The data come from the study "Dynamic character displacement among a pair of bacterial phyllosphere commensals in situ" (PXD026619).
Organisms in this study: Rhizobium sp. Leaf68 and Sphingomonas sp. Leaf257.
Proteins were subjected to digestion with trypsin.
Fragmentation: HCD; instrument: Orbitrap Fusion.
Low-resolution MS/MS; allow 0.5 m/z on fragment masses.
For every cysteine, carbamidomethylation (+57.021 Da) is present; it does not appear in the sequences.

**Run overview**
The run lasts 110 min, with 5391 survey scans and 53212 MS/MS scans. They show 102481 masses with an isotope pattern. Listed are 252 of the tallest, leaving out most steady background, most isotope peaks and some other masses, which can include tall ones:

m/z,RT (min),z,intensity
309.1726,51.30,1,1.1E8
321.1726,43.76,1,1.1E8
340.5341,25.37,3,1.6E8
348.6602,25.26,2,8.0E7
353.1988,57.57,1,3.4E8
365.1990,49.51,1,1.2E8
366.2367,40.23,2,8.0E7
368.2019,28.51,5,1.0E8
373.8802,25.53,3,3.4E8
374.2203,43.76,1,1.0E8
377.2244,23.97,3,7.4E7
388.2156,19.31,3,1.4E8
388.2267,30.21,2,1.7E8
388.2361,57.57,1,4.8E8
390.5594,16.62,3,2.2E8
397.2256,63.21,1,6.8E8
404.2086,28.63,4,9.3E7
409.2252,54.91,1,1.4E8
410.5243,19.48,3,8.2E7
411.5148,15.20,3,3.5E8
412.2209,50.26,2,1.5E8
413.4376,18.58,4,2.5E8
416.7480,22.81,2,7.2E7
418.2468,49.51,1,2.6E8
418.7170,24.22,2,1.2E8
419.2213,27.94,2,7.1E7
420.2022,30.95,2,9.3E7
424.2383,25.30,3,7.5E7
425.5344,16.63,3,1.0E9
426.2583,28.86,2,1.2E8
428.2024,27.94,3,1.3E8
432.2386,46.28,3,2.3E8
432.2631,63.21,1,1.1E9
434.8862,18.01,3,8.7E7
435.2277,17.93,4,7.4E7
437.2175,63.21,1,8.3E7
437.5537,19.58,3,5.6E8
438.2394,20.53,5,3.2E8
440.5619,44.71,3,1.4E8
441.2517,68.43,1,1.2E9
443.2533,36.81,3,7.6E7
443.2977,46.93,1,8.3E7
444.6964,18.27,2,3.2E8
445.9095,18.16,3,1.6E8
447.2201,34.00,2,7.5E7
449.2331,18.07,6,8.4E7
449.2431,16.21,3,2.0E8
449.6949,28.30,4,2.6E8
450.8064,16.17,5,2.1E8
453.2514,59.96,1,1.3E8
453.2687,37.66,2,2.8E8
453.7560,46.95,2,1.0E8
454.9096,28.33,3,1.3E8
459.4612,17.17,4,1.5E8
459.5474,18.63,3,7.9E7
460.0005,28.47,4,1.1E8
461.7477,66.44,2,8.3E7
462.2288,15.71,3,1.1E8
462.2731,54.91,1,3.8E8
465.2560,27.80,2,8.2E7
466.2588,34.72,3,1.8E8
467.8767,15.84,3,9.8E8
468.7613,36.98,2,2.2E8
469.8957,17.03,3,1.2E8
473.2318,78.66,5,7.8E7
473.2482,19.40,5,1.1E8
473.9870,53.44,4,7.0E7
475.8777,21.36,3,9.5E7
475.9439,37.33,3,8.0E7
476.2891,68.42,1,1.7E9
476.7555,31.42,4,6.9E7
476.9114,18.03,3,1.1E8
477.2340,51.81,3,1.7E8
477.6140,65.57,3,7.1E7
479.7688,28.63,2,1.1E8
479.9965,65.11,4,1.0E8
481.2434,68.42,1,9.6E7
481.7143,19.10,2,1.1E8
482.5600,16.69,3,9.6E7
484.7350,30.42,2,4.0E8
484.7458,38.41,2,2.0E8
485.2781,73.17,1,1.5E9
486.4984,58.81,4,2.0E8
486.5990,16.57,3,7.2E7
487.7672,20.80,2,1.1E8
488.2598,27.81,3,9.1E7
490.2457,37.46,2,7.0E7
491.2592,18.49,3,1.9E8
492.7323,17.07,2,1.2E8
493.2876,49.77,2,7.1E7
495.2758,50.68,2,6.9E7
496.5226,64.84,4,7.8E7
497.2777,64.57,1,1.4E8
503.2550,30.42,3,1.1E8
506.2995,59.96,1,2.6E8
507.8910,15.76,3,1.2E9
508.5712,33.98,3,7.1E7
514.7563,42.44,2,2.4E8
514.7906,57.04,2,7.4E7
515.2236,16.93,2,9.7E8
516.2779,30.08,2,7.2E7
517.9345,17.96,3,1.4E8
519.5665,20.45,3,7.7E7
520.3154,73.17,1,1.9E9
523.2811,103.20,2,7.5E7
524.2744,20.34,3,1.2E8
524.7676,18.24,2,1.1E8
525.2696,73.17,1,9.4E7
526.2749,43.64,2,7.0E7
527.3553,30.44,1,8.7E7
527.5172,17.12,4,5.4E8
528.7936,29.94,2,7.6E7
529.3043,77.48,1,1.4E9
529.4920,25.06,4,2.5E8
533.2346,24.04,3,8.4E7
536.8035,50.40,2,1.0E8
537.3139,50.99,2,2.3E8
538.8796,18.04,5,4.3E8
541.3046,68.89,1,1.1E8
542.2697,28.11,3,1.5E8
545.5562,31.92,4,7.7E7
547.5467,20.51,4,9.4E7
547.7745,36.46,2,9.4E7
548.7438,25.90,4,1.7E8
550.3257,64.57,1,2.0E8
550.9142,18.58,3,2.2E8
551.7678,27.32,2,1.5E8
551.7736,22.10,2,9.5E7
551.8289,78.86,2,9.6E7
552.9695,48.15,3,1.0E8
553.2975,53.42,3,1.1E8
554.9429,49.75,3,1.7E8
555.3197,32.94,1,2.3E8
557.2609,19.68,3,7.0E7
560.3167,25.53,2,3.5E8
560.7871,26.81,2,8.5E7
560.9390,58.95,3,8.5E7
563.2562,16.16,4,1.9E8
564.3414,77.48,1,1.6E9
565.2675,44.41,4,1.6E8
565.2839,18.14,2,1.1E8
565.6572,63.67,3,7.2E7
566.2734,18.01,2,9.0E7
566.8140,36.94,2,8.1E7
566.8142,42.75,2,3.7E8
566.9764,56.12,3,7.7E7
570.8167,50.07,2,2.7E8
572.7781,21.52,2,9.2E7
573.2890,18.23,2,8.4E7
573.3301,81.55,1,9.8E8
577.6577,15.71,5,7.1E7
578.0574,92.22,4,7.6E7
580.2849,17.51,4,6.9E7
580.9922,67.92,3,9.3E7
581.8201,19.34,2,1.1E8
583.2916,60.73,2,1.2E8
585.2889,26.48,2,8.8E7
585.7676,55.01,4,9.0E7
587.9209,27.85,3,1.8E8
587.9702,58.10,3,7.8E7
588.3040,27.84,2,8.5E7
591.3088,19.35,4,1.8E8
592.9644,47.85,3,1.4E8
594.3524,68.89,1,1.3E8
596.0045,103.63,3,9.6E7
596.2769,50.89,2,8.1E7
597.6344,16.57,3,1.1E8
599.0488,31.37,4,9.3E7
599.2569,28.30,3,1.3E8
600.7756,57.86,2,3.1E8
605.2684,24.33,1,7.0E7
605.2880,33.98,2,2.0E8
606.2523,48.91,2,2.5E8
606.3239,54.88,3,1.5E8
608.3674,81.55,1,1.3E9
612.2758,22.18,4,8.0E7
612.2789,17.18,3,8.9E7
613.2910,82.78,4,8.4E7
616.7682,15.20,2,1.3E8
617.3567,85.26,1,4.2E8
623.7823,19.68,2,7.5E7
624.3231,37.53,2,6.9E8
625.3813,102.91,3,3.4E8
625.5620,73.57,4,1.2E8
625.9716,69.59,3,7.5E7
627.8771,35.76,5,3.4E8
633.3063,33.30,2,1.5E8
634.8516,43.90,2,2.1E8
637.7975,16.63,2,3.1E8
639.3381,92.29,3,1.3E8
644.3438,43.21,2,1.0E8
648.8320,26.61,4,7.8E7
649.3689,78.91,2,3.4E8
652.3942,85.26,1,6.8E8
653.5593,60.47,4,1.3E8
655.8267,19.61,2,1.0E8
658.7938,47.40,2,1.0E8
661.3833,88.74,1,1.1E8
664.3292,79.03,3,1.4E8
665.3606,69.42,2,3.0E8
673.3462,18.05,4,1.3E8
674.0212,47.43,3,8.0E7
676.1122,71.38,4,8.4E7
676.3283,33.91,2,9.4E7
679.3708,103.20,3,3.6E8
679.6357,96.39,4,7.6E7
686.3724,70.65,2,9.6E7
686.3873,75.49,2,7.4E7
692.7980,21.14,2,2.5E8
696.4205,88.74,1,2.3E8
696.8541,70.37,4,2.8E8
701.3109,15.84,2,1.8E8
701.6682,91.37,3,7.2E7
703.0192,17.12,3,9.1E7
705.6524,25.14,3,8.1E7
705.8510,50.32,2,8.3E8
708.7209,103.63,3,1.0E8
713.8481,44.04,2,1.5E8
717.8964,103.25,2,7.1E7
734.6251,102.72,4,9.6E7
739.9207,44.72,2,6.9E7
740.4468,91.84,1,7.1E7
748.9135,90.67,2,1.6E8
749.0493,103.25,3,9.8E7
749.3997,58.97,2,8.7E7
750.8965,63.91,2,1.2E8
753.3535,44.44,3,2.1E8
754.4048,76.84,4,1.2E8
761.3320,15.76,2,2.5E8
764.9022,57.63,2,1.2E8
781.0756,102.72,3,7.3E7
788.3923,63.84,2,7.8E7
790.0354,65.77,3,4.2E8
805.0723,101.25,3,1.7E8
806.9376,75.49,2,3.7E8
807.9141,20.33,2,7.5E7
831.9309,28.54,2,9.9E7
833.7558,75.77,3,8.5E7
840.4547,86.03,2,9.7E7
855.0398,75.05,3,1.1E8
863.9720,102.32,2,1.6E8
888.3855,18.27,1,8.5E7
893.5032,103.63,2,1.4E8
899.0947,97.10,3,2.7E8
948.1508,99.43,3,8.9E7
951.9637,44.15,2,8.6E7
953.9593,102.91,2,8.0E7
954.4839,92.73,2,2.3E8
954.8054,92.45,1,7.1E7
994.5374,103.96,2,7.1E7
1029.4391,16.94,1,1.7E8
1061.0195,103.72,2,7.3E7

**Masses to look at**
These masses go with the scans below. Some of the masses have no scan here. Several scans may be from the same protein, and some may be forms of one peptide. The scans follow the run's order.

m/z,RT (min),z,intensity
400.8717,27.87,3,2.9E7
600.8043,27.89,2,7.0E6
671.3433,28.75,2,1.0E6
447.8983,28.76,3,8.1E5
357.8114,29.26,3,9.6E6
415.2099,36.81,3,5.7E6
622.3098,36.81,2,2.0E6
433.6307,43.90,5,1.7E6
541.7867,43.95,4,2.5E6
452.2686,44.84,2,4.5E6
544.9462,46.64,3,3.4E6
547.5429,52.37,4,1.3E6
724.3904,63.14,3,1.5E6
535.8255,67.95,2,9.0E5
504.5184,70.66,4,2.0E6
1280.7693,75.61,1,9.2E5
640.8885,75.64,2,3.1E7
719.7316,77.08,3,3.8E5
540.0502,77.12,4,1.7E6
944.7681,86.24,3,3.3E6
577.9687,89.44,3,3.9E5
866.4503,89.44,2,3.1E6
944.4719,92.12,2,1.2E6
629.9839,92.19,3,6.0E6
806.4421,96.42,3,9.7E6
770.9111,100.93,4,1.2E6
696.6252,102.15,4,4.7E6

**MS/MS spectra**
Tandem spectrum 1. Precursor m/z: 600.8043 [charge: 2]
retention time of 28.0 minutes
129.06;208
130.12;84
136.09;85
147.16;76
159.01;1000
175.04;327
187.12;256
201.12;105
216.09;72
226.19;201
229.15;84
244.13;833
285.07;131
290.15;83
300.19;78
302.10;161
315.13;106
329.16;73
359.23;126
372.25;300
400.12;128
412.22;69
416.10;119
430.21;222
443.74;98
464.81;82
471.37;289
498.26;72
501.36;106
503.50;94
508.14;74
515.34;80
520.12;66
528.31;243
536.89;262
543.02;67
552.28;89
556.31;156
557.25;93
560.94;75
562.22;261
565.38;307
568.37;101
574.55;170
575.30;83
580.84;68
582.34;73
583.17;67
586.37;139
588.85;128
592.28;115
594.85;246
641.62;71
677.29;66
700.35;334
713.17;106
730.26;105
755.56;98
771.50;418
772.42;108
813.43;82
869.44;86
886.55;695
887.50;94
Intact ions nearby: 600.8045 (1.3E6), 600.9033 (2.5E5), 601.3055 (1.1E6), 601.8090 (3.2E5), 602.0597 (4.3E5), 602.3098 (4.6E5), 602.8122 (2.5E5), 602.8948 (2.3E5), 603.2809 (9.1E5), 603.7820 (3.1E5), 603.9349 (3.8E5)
Best match: AGWDANDVKPK [firm]
From: Glucose-6-phosphate 1-dehydrogenase (zwf, A0A7Y7UQL4, Sphingomonas sanguinis)
Ions assigned: 147.16 = y1, 244.13 = y2, 372.25 = y3, 471.37 = y4, 586.37 = y5, 700.35 = y6, 771.50 = y7, 886.55 = y8, 443.74 = y8^2, 536.89 = y9^2, 565.38 = y10^2, 129.06 = b2, 315.13 = b3, 430.21 = b4, 501.36 = b5, 730.26 = b7, 226.19 = y2-H2O, 568.37 = y5-H2O, 869.44 = y8-NH3, 412.22 = b4-H2O, 713.17 = b7-NH3, 159.01 = Imm-W, 772.42 = y7 iso1, 887.50 = y8 iso1

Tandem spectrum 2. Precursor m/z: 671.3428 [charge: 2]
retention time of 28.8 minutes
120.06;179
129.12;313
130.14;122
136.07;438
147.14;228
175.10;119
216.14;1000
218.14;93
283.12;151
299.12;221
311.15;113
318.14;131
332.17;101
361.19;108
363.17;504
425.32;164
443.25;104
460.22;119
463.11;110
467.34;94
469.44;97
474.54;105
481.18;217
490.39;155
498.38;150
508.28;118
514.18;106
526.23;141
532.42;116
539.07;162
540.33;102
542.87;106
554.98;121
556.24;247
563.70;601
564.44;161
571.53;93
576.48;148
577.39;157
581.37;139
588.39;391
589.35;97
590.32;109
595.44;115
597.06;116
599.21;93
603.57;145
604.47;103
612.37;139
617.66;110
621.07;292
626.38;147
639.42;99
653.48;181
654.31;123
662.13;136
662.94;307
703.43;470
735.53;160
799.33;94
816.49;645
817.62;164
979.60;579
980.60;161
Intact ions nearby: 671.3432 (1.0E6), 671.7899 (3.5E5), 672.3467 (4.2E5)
Best match: TNFYLDKQNAK [firm]
From: Envelope stress response membrane protein PspC (pspC, A0A7Y7QRQ0, Sphingomonas sanguinis)
Ions assigned: 147.14 = y1, 218.14 = y2, 332.17 = y3, 460.22 = y4, 588.39 = y5, 703.43 = y6, 816.49 = y7, 979.60 = y8, 490.39 = y8^2, 563.70 = y9^2, 621.07 = y10^2, 216.14 = b2, 363.17 = b3, 526.23 = b4, 639.42 = b5, 129.12 = y1-H2O, 443.25 = y4-NH3, 508.28 = b4-H2O, 120.06 = Imm-F, 136.07 = Imm-Y, 589.35 = y5 iso1, 817.62 = y7 iso1, 980.60 = y8 iso1

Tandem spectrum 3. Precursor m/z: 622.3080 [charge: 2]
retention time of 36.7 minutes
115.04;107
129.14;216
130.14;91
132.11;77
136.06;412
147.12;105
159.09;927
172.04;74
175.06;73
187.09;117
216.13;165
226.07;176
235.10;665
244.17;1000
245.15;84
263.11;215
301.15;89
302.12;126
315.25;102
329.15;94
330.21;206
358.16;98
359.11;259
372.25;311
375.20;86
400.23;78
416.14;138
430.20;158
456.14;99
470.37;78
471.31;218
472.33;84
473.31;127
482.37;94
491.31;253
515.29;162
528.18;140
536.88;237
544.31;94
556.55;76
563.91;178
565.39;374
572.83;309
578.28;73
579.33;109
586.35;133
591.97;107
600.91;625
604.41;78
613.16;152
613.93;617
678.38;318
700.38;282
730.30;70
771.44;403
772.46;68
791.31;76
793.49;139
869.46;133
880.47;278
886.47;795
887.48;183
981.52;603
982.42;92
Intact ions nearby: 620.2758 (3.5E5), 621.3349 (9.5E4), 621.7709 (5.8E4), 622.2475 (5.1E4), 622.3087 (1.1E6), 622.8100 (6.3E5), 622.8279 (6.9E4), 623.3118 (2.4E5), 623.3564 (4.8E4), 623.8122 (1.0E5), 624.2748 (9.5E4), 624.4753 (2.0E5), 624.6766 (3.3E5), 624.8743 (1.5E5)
Against scan 1, the neutral mass is about 43.01 Da heavier. The peaks in common include scan 1's y3, y4, y5, y6, y7, y8, y9^2 and y10^2. Shifted by that mass: scan 1's b2 to 172.04, b3 to 358.16, b4 to 473.31, b5 to 544.31.
Best match: (carb)-AGWDANDVKPK [good]
From: Glucose-6-phosphate 1-dehydrogenase (zwf, A0A7Y7UQL4, Sphingomonas sanguinis)
Ions assigned: 147.12 = y1, 244.17 = y2, 372.25 = y3, 471.31 = y4, 586.35 = y5, 700.38 = y6, 771.44 = y7, 886.47 = y8, 536.88 = y9^2, 565.39 = y10^2, 115.04 = b1, 172.04 = b2, 358.16 = b3, 473.31 = b4, 544.31 = b5, 129.14 = y1-H2O, 226.07 = y2-H2O, 869.46 = y8-NH3, 330.21 = a3, 613.16 = precursor-H2O^2, 159.09 = Imm-W, 472.33 = y4 iso1, 772.46 = y7 iso1, 887.48 = y8 iso1

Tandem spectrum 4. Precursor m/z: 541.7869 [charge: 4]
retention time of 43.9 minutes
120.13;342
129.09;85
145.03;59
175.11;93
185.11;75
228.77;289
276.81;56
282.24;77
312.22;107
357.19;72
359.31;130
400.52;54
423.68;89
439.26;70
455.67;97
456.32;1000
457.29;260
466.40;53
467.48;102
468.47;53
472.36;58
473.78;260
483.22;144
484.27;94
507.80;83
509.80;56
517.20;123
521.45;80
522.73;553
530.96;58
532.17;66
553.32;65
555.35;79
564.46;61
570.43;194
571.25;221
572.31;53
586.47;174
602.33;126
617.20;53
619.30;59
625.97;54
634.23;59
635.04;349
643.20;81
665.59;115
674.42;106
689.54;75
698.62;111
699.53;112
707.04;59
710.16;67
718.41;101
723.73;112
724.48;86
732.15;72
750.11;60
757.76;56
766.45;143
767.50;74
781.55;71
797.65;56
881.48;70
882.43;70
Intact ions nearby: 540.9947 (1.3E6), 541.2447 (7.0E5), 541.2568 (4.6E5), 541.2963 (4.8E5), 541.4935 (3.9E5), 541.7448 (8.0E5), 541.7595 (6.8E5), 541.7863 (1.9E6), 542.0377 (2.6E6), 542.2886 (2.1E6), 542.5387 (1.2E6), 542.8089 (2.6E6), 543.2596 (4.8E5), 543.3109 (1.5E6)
Best match: VLRNPADDHSKNVFDPAIR [firm]
From: Methyltransferase (N4G62_04075, A0ABU5LMN7, Sphingomonas sanguinis)
Ions assigned: 175.11 = y1, 359.31 = y3, 456.32 = y4, 228.77 = y4^2, 571.25 = y5, 718.41 = y6, 766.45 = b7, 881.48 = b8, 509.80 = b9^2, 674.42 = b12^2, 797.65 = b14^2, 570.43 = b15^3, 439.26 = y4-NH3, 665.59 = b12-H2O^2, 483.22 = b4 or b13^3, 120.13 = Imm-F, 457.29 = y4 iso1, 572.31 = y5 iso1, 767.50 = b7 iso1

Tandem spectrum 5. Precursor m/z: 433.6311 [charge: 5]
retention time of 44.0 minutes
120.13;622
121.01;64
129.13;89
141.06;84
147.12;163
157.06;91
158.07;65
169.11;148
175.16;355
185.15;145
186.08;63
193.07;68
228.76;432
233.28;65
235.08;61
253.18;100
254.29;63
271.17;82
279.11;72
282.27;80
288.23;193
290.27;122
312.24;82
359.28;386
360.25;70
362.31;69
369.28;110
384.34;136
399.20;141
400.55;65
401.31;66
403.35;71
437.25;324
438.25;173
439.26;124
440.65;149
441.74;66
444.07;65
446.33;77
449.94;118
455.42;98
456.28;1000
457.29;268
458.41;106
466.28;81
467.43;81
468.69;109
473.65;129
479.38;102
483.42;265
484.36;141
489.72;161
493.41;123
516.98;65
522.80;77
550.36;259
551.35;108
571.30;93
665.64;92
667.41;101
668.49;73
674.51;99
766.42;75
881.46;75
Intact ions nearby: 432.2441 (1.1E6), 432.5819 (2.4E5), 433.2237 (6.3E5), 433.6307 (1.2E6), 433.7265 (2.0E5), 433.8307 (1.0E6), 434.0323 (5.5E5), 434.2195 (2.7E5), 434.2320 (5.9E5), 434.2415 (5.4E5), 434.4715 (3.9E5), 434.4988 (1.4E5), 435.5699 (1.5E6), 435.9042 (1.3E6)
Same neutral mass as scan 4, at another charge and at about the same time. The peaks in common include that scan's b7, b8, b12^2, y1, y3, y4, y4^2 and y5.
Best match: VLRNPADDHSKNVFDPAIR [firm]
From: Methyltransferase (N4G62_04075, A0ABU5LMN7, Sphingomonas sanguinis)
Ions assigned: 175.16 = y1, 288.23 = y2, 359.28 = y3, 456.28 = y4, 228.76 = y4^2, 571.30 = y5, 369.28 = b3, 483.42 = b4, 766.42 = b7, 881.46 = b8, 674.51 = b12^2, 271.17 = y2-NH3, 185.15 = a2 or b3^2, 466.28 = b4-NH3 or y8^2, 120.13 = Imm-F, 360.25 = y3 iso1, 457.29 = y4 iso1

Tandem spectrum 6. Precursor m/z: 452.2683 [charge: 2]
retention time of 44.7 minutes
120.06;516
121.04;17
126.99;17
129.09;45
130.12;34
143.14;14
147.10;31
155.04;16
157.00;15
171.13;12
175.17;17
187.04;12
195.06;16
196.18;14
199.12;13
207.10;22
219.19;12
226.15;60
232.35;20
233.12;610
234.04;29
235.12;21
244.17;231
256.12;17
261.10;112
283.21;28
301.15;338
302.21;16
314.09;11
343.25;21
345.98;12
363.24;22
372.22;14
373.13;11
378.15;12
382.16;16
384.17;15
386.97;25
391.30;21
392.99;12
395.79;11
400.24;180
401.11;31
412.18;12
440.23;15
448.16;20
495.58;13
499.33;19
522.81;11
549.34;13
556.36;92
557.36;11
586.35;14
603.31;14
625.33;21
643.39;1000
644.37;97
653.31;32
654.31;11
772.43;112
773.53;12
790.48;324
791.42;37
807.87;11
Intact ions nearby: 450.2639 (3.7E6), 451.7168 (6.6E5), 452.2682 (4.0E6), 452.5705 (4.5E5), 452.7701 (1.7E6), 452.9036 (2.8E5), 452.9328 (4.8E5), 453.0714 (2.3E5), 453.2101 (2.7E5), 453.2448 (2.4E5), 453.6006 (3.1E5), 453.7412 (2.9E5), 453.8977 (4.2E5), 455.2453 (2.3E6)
Best match: IFSGVVGPK [firm]
From: Methyltransferase (N4G62_04075, A0ABU5LMN7, Sphingomonas sanguinis)
Ions assigned: 147.10 = y1, 244.17 = y2, 301.15 = y3, 400.24 = y4, 556.36 = y6, 643.39 = y7, 790.48 = y8, 261.10 = b2, 129.09 = y1-H2O, 226.15 = y2-H2O, 283.21 = y3-H2O, 625.33 = y7-H2O, 772.43 = y8-H2O, 233.12 = a2, 120.06 = Imm-F, 401.11 = y4 iso1, 557.36 = y6 iso1, 644.37 = y7 iso1, 773.53 = y8-H2O iso1, 791.42 = y8 iso1

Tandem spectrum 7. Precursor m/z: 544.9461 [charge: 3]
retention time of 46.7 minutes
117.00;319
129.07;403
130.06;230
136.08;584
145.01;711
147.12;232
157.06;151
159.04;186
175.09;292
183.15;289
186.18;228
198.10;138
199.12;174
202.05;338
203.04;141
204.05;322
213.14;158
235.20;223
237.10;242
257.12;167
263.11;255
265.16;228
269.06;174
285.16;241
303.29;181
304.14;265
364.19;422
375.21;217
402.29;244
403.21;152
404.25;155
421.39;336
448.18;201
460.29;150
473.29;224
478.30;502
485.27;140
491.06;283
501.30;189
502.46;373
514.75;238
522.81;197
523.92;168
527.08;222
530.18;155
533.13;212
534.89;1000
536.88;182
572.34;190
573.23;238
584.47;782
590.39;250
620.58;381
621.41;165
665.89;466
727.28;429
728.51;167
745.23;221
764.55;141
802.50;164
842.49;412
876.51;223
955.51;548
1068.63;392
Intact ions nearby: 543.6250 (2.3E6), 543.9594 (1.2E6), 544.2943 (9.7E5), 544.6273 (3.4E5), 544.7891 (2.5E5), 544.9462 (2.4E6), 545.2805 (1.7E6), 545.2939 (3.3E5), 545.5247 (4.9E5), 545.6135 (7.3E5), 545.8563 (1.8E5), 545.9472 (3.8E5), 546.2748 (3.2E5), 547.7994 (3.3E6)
Best match: SGGTYVIIDHADTVGK [firm]
From: Methyltransferase (N4G62_04075, A0ABU5LMN7, Sphingomonas sanguinis)
Ions assigned: 147.12 = y1, 204.05 = y2, 303.29 = y3, 404.25 = y4, 590.39 = y6, 727.28 = y7, 364.19 = y7^2, 842.49 = y8, 955.51 = y9, 478.30 = y9^2, 1068.63 = y10, 534.89 = y10^2, 584.47 = y11^2, 745.23 = y14^2, 145.01 = b2, 202.05 = b3, 129.07 = y1-H2O, 186.18 = y2-H2O, 501.30 = y5-H2O, 572.34 = y6-H2O, 573.23 = y6-NH3, 448.18 = b5-H2O, 117.00 = a2, 285.16 = b4-H2O or y3-H2O, 665.89 = y12^2 or b13^2, 136.08 = Imm-Y

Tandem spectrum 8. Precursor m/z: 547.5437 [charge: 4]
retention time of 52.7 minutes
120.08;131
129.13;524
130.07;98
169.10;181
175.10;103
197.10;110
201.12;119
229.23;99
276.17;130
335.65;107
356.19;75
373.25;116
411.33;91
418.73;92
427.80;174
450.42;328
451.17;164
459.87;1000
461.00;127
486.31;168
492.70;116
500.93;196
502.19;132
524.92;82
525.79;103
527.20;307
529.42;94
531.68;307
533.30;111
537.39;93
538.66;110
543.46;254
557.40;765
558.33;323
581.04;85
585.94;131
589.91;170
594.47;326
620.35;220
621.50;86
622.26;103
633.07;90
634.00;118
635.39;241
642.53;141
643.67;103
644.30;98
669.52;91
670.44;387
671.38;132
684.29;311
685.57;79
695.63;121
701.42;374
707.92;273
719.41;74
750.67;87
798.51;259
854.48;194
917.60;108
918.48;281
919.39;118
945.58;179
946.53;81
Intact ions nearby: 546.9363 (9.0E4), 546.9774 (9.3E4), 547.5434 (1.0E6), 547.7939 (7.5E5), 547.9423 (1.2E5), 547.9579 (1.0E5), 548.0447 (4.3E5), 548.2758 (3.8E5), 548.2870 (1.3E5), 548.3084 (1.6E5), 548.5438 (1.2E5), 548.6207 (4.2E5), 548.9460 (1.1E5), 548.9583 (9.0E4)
Best match: RSEIAIQFKPVPHSM(ox)FAGR [firm]
From: Glucose-6-phosphate 1-dehydrogenase (zwf, A0A7Y7UQL4, Sphingomonas sanguinis)
Ions assigned: 175.10 = y1, 450.42 = y4, 684.29 = y6, 411.33 = y7^2, 918.48 = y8, 459.87 = y8^2, 695.63 = y12^2, 373.25 = b3, 486.31 = b4, 557.40 = b5, 670.44 = b6, 798.51 = b7, 945.58 = b8, 537.39 = b9^2, 585.94 = b10^2, 635.39 = b11^2, 356.19 = b3-NH3, 129.13 = a1, 917.60 = a8, 120.08 = Imm-F, 558.33 = b5 iso1, 671.38 = b6 iso1, 919.39 = y8 iso1, 946.53 = b8 iso1

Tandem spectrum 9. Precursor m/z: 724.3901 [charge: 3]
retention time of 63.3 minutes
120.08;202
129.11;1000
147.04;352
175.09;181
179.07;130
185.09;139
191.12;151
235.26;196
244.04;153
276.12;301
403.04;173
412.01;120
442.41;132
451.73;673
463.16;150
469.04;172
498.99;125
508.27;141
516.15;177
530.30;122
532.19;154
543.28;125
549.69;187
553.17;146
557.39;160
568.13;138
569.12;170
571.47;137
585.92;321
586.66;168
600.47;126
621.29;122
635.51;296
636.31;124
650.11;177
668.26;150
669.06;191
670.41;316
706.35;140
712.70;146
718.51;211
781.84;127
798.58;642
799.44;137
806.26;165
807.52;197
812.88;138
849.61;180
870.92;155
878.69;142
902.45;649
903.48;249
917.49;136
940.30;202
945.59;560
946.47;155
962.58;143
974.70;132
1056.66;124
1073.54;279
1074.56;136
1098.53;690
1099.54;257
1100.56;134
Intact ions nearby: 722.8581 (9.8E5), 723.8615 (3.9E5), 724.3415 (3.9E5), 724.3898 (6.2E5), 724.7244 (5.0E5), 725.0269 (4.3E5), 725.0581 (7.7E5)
Against scan 8, this peptide measures about 16.00 Da lighter. The peaks in common include that scan's b5, b6, b7, b8, b10^2, b11^2 and y1. Moved by the same mass, divided by the ion's charge: that scan's y6 to 668.26, y8 to 902.45, y8^2 to 451.73.
Best match: RSEIAIQFKPVPHSMFAGR [firm]
From: Glucose-6-phosphate 1-dehydrogenase (zwf, A0A7Y7UQL4, Sphingomonas sanguinis)
Ions assigned: 175.09 = y1, 668.26 = y6, 902.45 = y8, 451.73 = y8^2, 1098.53 = y10, 557.39 = b5, 670.41 = b6, 798.58 = b7, 945.59 = b8, 1073.54 = b9, 585.92 = b10^2, 635.51 = b11^2, 129.11 = a1, 917.49 = a8, 718.51 = precursor-H2O^3, 120.08 = Imm-F, 799.44 = b7 iso1, 903.48 = y8 iso1, 946.47 = b8 iso1, 1074.56 = b9 iso1, 1099.54 = y10 iso1

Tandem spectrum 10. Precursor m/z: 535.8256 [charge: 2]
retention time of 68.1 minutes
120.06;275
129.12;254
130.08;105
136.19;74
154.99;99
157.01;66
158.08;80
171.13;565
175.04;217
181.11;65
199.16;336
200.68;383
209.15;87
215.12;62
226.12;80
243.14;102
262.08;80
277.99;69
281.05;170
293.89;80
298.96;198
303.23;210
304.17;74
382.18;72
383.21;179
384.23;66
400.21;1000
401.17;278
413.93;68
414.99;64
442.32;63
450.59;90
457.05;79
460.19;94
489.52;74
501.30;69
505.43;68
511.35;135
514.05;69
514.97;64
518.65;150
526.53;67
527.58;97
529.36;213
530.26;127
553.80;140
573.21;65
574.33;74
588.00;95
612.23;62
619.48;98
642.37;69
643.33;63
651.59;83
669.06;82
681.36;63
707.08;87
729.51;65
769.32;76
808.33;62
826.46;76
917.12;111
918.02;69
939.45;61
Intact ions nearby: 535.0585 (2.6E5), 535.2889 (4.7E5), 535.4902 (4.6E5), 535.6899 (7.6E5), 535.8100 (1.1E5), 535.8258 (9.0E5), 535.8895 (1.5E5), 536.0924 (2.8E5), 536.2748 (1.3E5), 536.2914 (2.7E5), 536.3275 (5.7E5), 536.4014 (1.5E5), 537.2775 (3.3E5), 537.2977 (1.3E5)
Best match: unidentified

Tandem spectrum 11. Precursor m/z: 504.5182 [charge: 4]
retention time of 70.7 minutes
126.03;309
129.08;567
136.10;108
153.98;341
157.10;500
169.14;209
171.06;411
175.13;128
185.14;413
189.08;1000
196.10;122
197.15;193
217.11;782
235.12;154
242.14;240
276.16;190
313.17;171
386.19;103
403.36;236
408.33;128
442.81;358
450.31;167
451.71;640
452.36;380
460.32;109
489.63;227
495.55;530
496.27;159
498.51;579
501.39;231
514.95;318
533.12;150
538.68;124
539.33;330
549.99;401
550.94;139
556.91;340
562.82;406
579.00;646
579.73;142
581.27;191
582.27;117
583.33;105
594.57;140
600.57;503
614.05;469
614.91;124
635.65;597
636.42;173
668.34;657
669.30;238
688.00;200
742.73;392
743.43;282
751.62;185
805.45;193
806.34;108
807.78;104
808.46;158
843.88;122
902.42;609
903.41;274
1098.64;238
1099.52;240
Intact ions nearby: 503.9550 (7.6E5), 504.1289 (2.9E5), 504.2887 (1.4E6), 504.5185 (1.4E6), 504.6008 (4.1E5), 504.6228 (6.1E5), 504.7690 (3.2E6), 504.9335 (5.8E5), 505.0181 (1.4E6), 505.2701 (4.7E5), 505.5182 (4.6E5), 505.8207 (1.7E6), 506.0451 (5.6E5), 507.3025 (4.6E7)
Against scan 9, the neutral mass is about 156.10 Da lighter. Shared peaks include that scan's y1, y6, y8, y8^2 and y10.
Best match: SEIAIQFKPVPHSMFAGR [firm]
From: Glucose-6-phosphate 1-dehydrogenase (zwf, A0A7Y7UQL4, Sphingomonas sanguinis)
Ions assigned: 175.13 = y1, 450.31 = y4, 581.27 = y5, 668.34 = y6, 805.45 = y7, 403.36 = y7^2, 902.42 = y8, 451.71 = y8^2, 1098.64 = y10, 549.99 = y10^2, 614.05 = y11^2, 751.62 = y13^2, 807.78 = y14^2, 539.33 = y14^3, 843.88 = y15^2, 562.82 = y15^3, 600.57 = y16^3, 217.11 = b2, 157.10 = y1-H2O, 496.27 = b5-H2O, 189.08 = a2, 501.39 = y9^2 or y13^3, 669.30 = y6 iso1, 806.34 = y7 iso1, 903.41 = y8 iso1

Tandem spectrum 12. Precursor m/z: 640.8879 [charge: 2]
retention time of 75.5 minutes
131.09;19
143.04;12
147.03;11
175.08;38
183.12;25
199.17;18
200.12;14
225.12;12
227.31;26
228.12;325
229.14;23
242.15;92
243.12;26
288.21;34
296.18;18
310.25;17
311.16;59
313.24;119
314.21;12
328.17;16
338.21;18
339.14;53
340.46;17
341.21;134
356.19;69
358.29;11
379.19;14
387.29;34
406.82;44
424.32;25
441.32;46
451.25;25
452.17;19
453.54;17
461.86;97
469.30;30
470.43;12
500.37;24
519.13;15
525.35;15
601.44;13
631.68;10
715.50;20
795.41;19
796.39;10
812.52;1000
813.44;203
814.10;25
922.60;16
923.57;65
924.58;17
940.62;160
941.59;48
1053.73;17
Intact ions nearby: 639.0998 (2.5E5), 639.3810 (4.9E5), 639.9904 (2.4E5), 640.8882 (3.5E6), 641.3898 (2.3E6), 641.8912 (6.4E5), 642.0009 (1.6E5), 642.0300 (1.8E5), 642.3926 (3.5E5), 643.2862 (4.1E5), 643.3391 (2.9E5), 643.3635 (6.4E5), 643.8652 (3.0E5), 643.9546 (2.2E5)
Best match: GGLLQPNTLVIR [firm]
From: Glucose-6-phosphate 1-dehydrogenase (zwf, A0A7Y7UQL4, Sphingomonas sanguinis)
Ions assigned: 175.08 = y1, 288.21 = y2, 387.29 = y3, 500.37 = y4, 601.44 = y5, 812.52 = y7, 406.82 = y7^2, 940.62 = y8, 228.12 = b3, 341.21 = b4, 469.30 = b5, 923.57 = y8-NH3, 461.86 = y8-H2O^2, 451.25 = b5-H2O, 313.24 = a4, 441.32 = a5, 470.43 = b5 iso1, 813.44 = y7 iso1, 924.58 = y8-NH3 iso1, 941.59 = y8 iso1

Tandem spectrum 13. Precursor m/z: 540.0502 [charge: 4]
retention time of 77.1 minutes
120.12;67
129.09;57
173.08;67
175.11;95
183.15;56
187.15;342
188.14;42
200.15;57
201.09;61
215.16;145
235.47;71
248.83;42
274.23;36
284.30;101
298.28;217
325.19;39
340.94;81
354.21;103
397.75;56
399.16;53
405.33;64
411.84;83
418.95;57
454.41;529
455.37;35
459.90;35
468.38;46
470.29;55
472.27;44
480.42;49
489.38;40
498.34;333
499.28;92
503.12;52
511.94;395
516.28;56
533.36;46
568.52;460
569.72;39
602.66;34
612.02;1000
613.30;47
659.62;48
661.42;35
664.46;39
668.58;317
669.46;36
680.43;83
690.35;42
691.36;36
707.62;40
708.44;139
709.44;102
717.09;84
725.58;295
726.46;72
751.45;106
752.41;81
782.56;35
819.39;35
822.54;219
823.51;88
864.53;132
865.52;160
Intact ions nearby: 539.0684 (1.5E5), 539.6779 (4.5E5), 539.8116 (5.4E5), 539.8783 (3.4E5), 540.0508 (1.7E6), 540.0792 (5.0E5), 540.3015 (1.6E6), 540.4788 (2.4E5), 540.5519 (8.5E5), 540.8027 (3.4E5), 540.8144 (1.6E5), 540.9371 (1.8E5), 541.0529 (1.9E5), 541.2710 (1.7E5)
Best match: LREVPLNLSLDAEFAGTRR [firm]
From: Glucose-6-phosphate 1-dehydrogenase (zwf, A0A7Y7UQL4, Sphingomonas sanguinis)
Ions assigned: 175.11 = y1, 489.38 = y4, 354.21 = y6^2, 454.41 = y8^2, 612.02 = y11^2, 668.58 = y12^2, 725.58 = y13^2, 399.16 = b3, 498.34 = b4, 298.28 = b5^2, 708.44 = b6, 822.54 = b7, 411.84 = b7^2, 661.42 = b12^2, 472.27 = y4-NH3, 819.39 = y7-NH3, 680.43 = a6, 511.94 = y9^2 or b9^2, 568.52 = y10^2 or b10^2, 717.09 = b13-H2O^2 or y13-NH3^2, 120.12 = Imm-F, 499.28 = b4 iso1, 823.51 = b7 iso1

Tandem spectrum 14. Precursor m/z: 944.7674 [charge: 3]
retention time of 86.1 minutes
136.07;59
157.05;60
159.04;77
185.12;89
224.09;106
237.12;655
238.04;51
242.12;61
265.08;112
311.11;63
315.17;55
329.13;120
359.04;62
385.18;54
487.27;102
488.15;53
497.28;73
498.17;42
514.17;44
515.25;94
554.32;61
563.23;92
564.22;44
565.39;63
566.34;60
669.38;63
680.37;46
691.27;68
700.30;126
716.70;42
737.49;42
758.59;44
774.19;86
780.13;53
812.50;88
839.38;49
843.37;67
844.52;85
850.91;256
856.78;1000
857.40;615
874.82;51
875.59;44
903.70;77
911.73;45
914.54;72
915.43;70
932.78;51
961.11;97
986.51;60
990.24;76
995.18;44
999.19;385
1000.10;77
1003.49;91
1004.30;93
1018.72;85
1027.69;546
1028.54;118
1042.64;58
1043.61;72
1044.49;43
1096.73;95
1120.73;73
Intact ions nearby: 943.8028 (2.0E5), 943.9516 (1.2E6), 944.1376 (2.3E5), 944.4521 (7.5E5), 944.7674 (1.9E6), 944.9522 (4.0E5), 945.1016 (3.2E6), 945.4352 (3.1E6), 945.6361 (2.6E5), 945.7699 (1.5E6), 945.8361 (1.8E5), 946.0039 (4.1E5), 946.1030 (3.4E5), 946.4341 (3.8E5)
Best match: TYPSGSWGPSSAIALTERDGVHWQDD [good]
From: Glucose-6-phosphate 1-dehydrogenase (zwf, A0A7Y7UQL4, Sphingomonas sanguinis)
Ions assigned: 563.23 = y4, 700.30 = y5, 999.19 = y18^2, 1027.69 = y19^2, 1120.73 = y20^2, 265.08 = b2, 839.38 = y7-NH3, 1018.72 = y19-H2O^2, 850.91 = y24-H2O^3, 844.52 = b17-H2O^2, 237.12 = a2, 136.07 = Imm-Y, 159.04 = Imm-W

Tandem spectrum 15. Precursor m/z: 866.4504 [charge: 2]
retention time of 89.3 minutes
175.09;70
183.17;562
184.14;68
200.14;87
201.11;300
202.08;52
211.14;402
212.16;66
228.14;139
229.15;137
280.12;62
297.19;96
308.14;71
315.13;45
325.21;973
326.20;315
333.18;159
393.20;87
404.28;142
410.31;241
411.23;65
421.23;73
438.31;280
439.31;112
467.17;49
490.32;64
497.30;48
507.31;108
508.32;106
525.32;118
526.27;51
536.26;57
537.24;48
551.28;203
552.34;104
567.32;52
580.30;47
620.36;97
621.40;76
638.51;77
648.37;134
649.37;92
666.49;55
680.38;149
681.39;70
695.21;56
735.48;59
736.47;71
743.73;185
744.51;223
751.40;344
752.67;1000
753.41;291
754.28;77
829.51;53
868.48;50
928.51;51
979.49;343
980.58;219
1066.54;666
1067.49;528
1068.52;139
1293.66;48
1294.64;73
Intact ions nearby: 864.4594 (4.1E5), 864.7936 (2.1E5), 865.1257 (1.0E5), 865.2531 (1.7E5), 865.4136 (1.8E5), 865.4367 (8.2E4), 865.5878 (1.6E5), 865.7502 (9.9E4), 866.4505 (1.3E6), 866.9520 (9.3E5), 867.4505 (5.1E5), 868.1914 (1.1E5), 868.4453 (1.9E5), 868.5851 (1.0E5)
Best match: EVPLNLSLDAEFAGTR [firm]
From: Glucose-6-phosphate 1-dehydrogenase (zwf, A0A7Y7UQL4, Sphingomonas sanguinis)
Ions assigned: 175.09 = y1, 333.18 = y3, 404.28 = y4, 551.28 = y5, 680.38 = y6, 751.40 = y7, 979.49 = y9, 490.32 = y9^2, 1066.54 = y10, 1293.66 = y12, 752.67 = y14^2, 229.15 = b2, 439.31 = b4, 666.49 = b6, 753.41 = b7, 315.13 = y3-H2O, 211.14 = b2-H2O, 308.14 = b3-H2O, 421.23 = b4-H2O, 536.26 = b5-NH3, 648.37 = b6-H2O, 735.48 = b7-H2O, 736.47 = b7-NH3, 201.11 = a2, 525.32 = a5, 681.39 = y6 iso1, 754.28 = b7 iso1, 980.58 = y9 iso1, 1067.49 = y10 iso1

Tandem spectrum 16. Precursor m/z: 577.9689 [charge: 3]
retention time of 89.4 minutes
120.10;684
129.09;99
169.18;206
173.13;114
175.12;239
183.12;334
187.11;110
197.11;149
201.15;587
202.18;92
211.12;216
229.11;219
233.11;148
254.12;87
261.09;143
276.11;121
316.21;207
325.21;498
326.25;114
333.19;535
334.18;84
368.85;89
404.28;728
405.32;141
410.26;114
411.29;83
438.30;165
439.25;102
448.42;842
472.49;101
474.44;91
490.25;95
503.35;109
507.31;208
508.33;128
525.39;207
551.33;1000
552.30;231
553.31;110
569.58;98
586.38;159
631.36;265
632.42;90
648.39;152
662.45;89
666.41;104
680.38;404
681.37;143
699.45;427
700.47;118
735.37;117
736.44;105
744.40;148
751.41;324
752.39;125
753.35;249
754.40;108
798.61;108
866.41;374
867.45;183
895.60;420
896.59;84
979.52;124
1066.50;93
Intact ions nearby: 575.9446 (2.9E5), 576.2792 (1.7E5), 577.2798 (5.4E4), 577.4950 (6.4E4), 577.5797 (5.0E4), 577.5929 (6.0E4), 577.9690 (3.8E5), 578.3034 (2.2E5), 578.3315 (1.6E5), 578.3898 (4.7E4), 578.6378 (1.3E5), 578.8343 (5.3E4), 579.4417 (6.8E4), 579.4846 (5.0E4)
The same neutral mass as scan 15, at another charge and at about the same time. Recurring here: scan 15's y3, y4, y5, y6, y7, y9, y9^2 and y10.
Best match: EVPLNLSLDAEFAGTR [firm]
From: Glucose-6-phosphate 1-dehydrogenase (zwf, A0A7Y7UQL4, Sphingomonas sanguinis)
Ions assigned: 175.12 = y1, 333.19 = y3, 404.28 = y4, 551.33 = y5, 680.38 = y6, 751.41 = y7, 866.41 = y8, 979.52 = y9, 490.25 = y9^2, 1066.50 = y10, 229.11 = b2, 666.41 = b6, 753.35 = b7, 316.21 = y3-NH3, 211.12 = b2-H2O, 648.39 = b6-H2O, 735.37 = b7-H2O, 201.15 = a2, 276.11 = y2 or y5^2, 120.10 = Imm-F, 405.32 = y4 iso1, 552.30 = y5 iso1, 681.37 = y6 iso1, 754.40 = b7 iso1, 867.45 = y8 iso1

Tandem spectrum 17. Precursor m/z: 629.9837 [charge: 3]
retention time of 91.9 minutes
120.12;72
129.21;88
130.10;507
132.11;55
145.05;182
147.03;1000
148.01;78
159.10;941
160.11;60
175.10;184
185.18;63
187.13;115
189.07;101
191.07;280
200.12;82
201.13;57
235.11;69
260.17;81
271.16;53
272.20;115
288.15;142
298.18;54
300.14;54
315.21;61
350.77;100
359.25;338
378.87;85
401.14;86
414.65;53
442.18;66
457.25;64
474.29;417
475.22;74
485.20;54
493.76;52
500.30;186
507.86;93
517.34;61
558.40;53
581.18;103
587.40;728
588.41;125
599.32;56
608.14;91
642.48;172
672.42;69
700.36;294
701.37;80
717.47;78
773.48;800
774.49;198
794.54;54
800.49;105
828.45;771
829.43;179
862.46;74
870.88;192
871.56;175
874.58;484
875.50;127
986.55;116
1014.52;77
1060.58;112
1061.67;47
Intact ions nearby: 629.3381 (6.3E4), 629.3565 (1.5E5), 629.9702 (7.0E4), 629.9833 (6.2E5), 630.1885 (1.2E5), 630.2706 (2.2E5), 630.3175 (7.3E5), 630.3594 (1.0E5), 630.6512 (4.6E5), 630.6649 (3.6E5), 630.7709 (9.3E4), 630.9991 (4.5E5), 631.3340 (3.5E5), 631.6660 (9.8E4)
Best match: RDEVEAQWTWIDAIR [firm]
From: Glucose-6-phosphate 1-dehydrogenase (zwf, A0A7Y7UQL4, Sphingomonas sanguinis)
Ions assigned: 175.10 = y1, 288.15 = y2, 359.25 = y3, 474.29 = y4, 587.40 = y5, 773.48 = y6, 874.58 = y7, 1060.58 = y8, 272.20 = b2, 401.14 = b3, 500.30 = b4, 315.21 = b5^2, 700.36 = b6, 350.77 = b6^2, 828.45 = b7, 414.65 = b7^2, 1014.52 = b8, 507.86 = b8^2, 558.40 = b9^2, 271.16 = y2-NH3, 457.25 = y4-NH3, 642.48 = b10-H2O^2, 129.21 = a1, 672.42 = a6, 159.10 = Imm-W, 475.22 = y4 iso1, 588.41 = y5 iso1, 701.37 = b6 iso1, 774.49 = y6 iso1, 829.43 = b7 iso1, 875.50 = y7 iso1, 1061.67 = y8 iso1

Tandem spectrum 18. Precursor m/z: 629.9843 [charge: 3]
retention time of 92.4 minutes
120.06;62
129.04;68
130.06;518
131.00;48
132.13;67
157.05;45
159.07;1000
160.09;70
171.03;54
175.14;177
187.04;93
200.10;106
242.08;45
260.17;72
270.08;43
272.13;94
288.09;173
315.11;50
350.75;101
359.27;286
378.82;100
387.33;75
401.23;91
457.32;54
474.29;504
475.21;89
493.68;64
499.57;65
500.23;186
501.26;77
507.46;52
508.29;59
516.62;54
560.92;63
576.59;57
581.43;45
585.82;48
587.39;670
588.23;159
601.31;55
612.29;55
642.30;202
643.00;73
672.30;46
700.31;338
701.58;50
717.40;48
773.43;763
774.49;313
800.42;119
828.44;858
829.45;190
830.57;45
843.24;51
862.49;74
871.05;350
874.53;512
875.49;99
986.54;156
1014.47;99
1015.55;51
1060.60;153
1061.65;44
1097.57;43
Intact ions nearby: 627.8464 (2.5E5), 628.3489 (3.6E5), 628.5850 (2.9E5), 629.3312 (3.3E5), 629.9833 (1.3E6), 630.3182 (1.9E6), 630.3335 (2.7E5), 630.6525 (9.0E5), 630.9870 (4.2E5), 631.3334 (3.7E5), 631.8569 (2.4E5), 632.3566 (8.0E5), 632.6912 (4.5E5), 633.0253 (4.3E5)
Same precursor as scan 17 and at about the same time. The peaks in common include scan 17's y1, y2, y3, y4, y5, y6, y7 and y8.
Best match: RDEVEAQWTWIDAIR [firm]
From: Glucose-6-phosphate 1-dehydrogenase (zwf, A0A7Y7UQL4, Sphingomonas sanguinis)
Ions assigned: 175.14 = y1, 288.09 = y2, 359.27 = y3, 474.29 = y4, 587.39 = y5, 773.43 = y6, 387.33 = y6^2, 874.53 = y7, 1060.60 = y8, 272.13 = b2, 401.23 = b3, 500.23 = b4, 700.31 = b6, 350.75 = b6^2, 828.44 = b7, 1014.47 = b8, 457.32 = y4-NH3, 585.82 = y9-H2O^2, 612.29 = b5-NH3, 1097.57 = b9-H2O, 642.30 = b10-H2O^2, 129.04 = a1, 601.31 = a5, 672.30 = a6, 159.07 = Imm-W, 475.21 = y4 iso1, 501.26 = b4 iso1, 588.23 = y5 iso1, 774.49 = y6 iso1, 829.45 = b7 iso1, 875.49 = y7 iso1, 1015.55 = b8 iso1, 1061.65 = y8 iso1

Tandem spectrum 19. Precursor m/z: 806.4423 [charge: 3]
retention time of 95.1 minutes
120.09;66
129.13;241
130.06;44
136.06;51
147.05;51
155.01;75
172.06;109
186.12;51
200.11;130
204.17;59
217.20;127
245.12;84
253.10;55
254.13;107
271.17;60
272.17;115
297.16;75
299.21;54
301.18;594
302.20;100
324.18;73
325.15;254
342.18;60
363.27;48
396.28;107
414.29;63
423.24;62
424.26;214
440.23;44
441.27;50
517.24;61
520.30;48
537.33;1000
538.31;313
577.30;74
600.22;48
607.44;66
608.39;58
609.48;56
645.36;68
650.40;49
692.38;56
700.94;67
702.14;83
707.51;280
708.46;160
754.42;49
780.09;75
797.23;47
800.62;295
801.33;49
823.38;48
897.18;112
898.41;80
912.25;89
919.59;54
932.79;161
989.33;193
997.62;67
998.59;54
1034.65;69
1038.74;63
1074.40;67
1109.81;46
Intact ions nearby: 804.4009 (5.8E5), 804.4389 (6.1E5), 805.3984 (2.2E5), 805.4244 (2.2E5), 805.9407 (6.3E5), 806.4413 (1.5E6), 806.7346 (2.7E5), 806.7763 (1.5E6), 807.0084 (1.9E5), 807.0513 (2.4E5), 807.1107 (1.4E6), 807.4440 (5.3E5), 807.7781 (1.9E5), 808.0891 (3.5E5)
Best match: QAAAVLAFSGVKPGDTVIDYLPGK [fair] / QAAAVIAFSGVKPGDTVIDYLPGK [speculative]
The sequence fits with Ile and with Leu.
From: Methyltransferase (N4G62_04075, A0ABU5LMN7, Sphingomonas sanguinis)
Ions assigned, assuming the first: 147.05 = y1, 204.17 = y2, 301.18 = y3, 414.29 = y4, 577.30 = y5, 692.38 = y6, 702.14 = y13^2, 780.09 = y15^2, 823.38 = y16^2, 897.18 = y17^2, 932.79 = y18^2, 989.33 = y19^2, 1038.74 = y20^2, 1109.81 = y22^2, 200.11 = b2, 271.17 = b3, 342.18 = b4, 441.27 = b5, 129.13 = y1-H2O, 186.12 = y2-H2O, 396.28 = y4-H2O, 253.10 = b3-H2O, 254.13 = b3-NH3, 324.18 = b4-H2O, 325.15 = b4-NH3, 423.24 = b5-H2O, 424.26 = b5-NH3, 537.33 = b6-NH3, 607.44 = b7-H2O, 754.42 = b8-H2O, 997.62 = b11-H2O, 912.25 = b19-H2O^2, 172.06 = a2, 800.62 = precursor-H2O^3, 120.09 = Imm-F, 136.06 = Imm-Y, 538.31 = b6-NH3 iso1

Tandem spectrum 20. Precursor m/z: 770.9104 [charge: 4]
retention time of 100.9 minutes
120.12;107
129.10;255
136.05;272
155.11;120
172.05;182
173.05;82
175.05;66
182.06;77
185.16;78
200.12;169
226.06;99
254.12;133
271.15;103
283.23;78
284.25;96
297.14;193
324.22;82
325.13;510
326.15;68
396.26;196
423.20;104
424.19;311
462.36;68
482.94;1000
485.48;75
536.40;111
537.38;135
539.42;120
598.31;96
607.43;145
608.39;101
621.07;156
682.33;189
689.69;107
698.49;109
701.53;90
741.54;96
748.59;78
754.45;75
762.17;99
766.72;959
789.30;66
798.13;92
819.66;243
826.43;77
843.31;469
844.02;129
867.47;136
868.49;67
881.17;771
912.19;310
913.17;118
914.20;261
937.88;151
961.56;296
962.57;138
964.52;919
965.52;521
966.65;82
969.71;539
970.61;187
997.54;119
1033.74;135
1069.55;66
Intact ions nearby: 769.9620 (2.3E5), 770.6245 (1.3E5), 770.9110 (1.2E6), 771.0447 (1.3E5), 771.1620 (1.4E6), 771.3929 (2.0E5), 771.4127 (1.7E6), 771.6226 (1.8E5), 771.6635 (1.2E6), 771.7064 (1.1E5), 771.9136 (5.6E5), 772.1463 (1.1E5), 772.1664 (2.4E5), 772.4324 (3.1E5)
Best match: QAAAVLAFSGVKPGDTVIDYLPGKGYWTR [fair] / QAAAVIAFSGVKPGDTVIDYLPGKGYWTR [speculative]
The sequence fits with Ile and with Leu.
From: Methyltransferase (N4G62_04075, A0ABU5LMN7, Sphingomonas sanguinis)
Ions assigned, assuming the first: 175.05 = y1, 462.36 = y3, 682.33 = y5, 867.47 = y7, 964.52 = y8, 482.94 = y8^2, 539.42 = y9^2, 969.71 = y17^2, 1033.74 = y18^2, 689.69 = y18^3, 741.54 = y20^3, 843.31 = y23^3, 881.17 = y24^3, 200.12 = b2, 271.15 = b3, 182.06 = b2-H2O, 254.12 = b3-NH3, 324.22 = b4-H2O, 325.13 = b4-NH3, 423.20 = b5-H2O, 424.19 = b5-NH3, 536.40 = b6-H2O, 537.38 = b6-NH3, 754.45 = b8-H2O, 997.54 = b11-H2O, 748.59 = b16-H2O^2, 798.13 = b17-H2O^2, 172.05 = a2, 607.43 = b7-H2O or y4-H2O, 621.07 = b13^2 or y10^2, 819.66 = y22^3 or b25^3, 912.19 = b19-H2O^2 or y16-H2O^2, 766.72 = precursor-H2O^4, 120.12 = Imm-F, 136.05 = Imm-Y, 868.49 = y7 iso1, 965.52 = y8 iso1

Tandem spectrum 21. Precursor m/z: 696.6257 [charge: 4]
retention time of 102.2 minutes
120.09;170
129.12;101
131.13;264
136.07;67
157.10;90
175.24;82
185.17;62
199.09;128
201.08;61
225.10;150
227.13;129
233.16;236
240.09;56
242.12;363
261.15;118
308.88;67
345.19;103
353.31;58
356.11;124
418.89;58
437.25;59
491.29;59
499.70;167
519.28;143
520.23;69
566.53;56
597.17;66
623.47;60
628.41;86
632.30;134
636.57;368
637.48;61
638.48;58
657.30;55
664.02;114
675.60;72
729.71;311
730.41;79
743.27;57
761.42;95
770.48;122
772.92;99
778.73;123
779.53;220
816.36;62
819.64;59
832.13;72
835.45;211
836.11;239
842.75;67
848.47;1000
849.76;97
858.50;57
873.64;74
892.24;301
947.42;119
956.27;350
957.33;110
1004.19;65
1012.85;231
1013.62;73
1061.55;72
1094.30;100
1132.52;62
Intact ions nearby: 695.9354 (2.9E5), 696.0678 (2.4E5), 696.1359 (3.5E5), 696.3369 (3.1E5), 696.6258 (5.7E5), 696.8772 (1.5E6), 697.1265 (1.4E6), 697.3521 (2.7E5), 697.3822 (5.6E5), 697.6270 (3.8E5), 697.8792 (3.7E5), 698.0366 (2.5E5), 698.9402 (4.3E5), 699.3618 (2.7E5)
Best match: LQPEEYIQLLVMAKEPGLDRDGIR [firm]
From: Glucose-6-phosphate 1-dehydrogenase (zwf, A0A7Y7UQL4, Sphingomonas sanguinis)
Ions assigned: 175.24 = y1, 345.19 = y3, 308.88 = y5^2, 499.70 = y9^2, 628.41 = y11^2, 664.02 = y12^2, 778.73 = y14^2, 835.45 = y15^2, 892.24 = y16^2, 956.27 = y17^2, 1012.85 = y18^2, 675.60 = y18^3, 1094.30 = y19^2, 772.92 = y20^3, 848.47 = y22^3, 242.12 = b2, 597.17 = b5, 157.10 = y1-H2O, 225.10 = b2-NH3, 743.27 = b6-NH3, 729.71 = y13^2 or b12^2, 136.07 = Imm-Y

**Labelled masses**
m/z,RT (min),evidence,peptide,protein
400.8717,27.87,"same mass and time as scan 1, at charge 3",AGWDANDVKPK,zwf
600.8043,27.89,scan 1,AGWDANDVKPK,zwf
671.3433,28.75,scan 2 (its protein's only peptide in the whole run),TNFYLDKQNAK,pspC (rests on one peptide)
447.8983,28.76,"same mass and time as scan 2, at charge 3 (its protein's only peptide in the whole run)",TNFYLDKQNAK,pspC (rests on one peptide)
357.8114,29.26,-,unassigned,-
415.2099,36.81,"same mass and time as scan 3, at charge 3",(carb)-AGWDANDVKPK,zwf
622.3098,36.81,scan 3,(carb)-AGWDANDVKPK,zwf
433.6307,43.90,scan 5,VLRNPADDHSKNVFDPAIR,Methyltransferase (A0ABU5LMN7)
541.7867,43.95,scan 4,VLRNPADDHSKNVFDPAIR,Methyltransferase (A0ABU5LMN7)
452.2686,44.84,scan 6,IFSGVVGPK,Methyltransferase (A0ABU5LMN7)
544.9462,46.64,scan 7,SGGTYVIIDHADTVGK,Methyltransferase (A0ABU5LMN7)
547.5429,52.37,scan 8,RSEIAIQFKPVPHSM(ox)FAGR,zwf
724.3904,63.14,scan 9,RSEIAIQFKPVPHSMFAGR,zwf
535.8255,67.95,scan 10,unassigned,-
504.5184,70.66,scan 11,SEIAIQFKPVPHSMFAGR,zwf
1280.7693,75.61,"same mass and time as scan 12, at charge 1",GGLLQPNTLVIR,zwf
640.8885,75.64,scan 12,GGLLQPNTLVIR,zwf
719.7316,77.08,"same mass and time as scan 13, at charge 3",LREVPLNLSLDAEFAGTRR,zwf
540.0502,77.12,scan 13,LREVPLNLSLDAEFAGTRR,zwf
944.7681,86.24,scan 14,TYPSGSWGPSSAIALTERDGVHWQDD,zwf
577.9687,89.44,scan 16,EVPLNLSLDAEFAGTR,zwf
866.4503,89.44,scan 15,EVPLNLSLDAEFAGTR,zwf
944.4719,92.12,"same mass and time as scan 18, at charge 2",RDEVEAQWTWIDAIR,zwf
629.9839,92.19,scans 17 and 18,RDEVEAQWTWIDAIR,zwf
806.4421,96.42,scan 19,QAAAVLAFSGVKPGDTVIDYLPGK (I or L uncertain),Methyltransferase (A0ABU5LMN7)
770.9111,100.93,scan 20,QAAAVLAFSGVKPGDTVIDYLPGKGYWTR (I or L uncertain),Methyltransferase (A0ABU5LMN7)
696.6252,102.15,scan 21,LQPEEYIQLLVMAKEPGLDRDGIR,zwf

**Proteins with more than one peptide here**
- Scans 1, 3, 8, 9, 11, 12, 13, 14, 15, 16, 17, 18 and 21: 9 peptides of Glucose-6-phosphate 1-dehydrogenase (zwf, A0A7Y7UQL4, Sphingomonas sanguinis). These scans cover residues 341-414 and 436-487 of its 487 residues.
- Scans 4, 5, 6, 7, 19 and 20: 5 peptides of Methyltransferase (N4G62_04075, A0ABU5LMN7, Sphingomonas sanguinis). These scans cover residues 53-90, 170-185 and 218-236 of its 249 residues.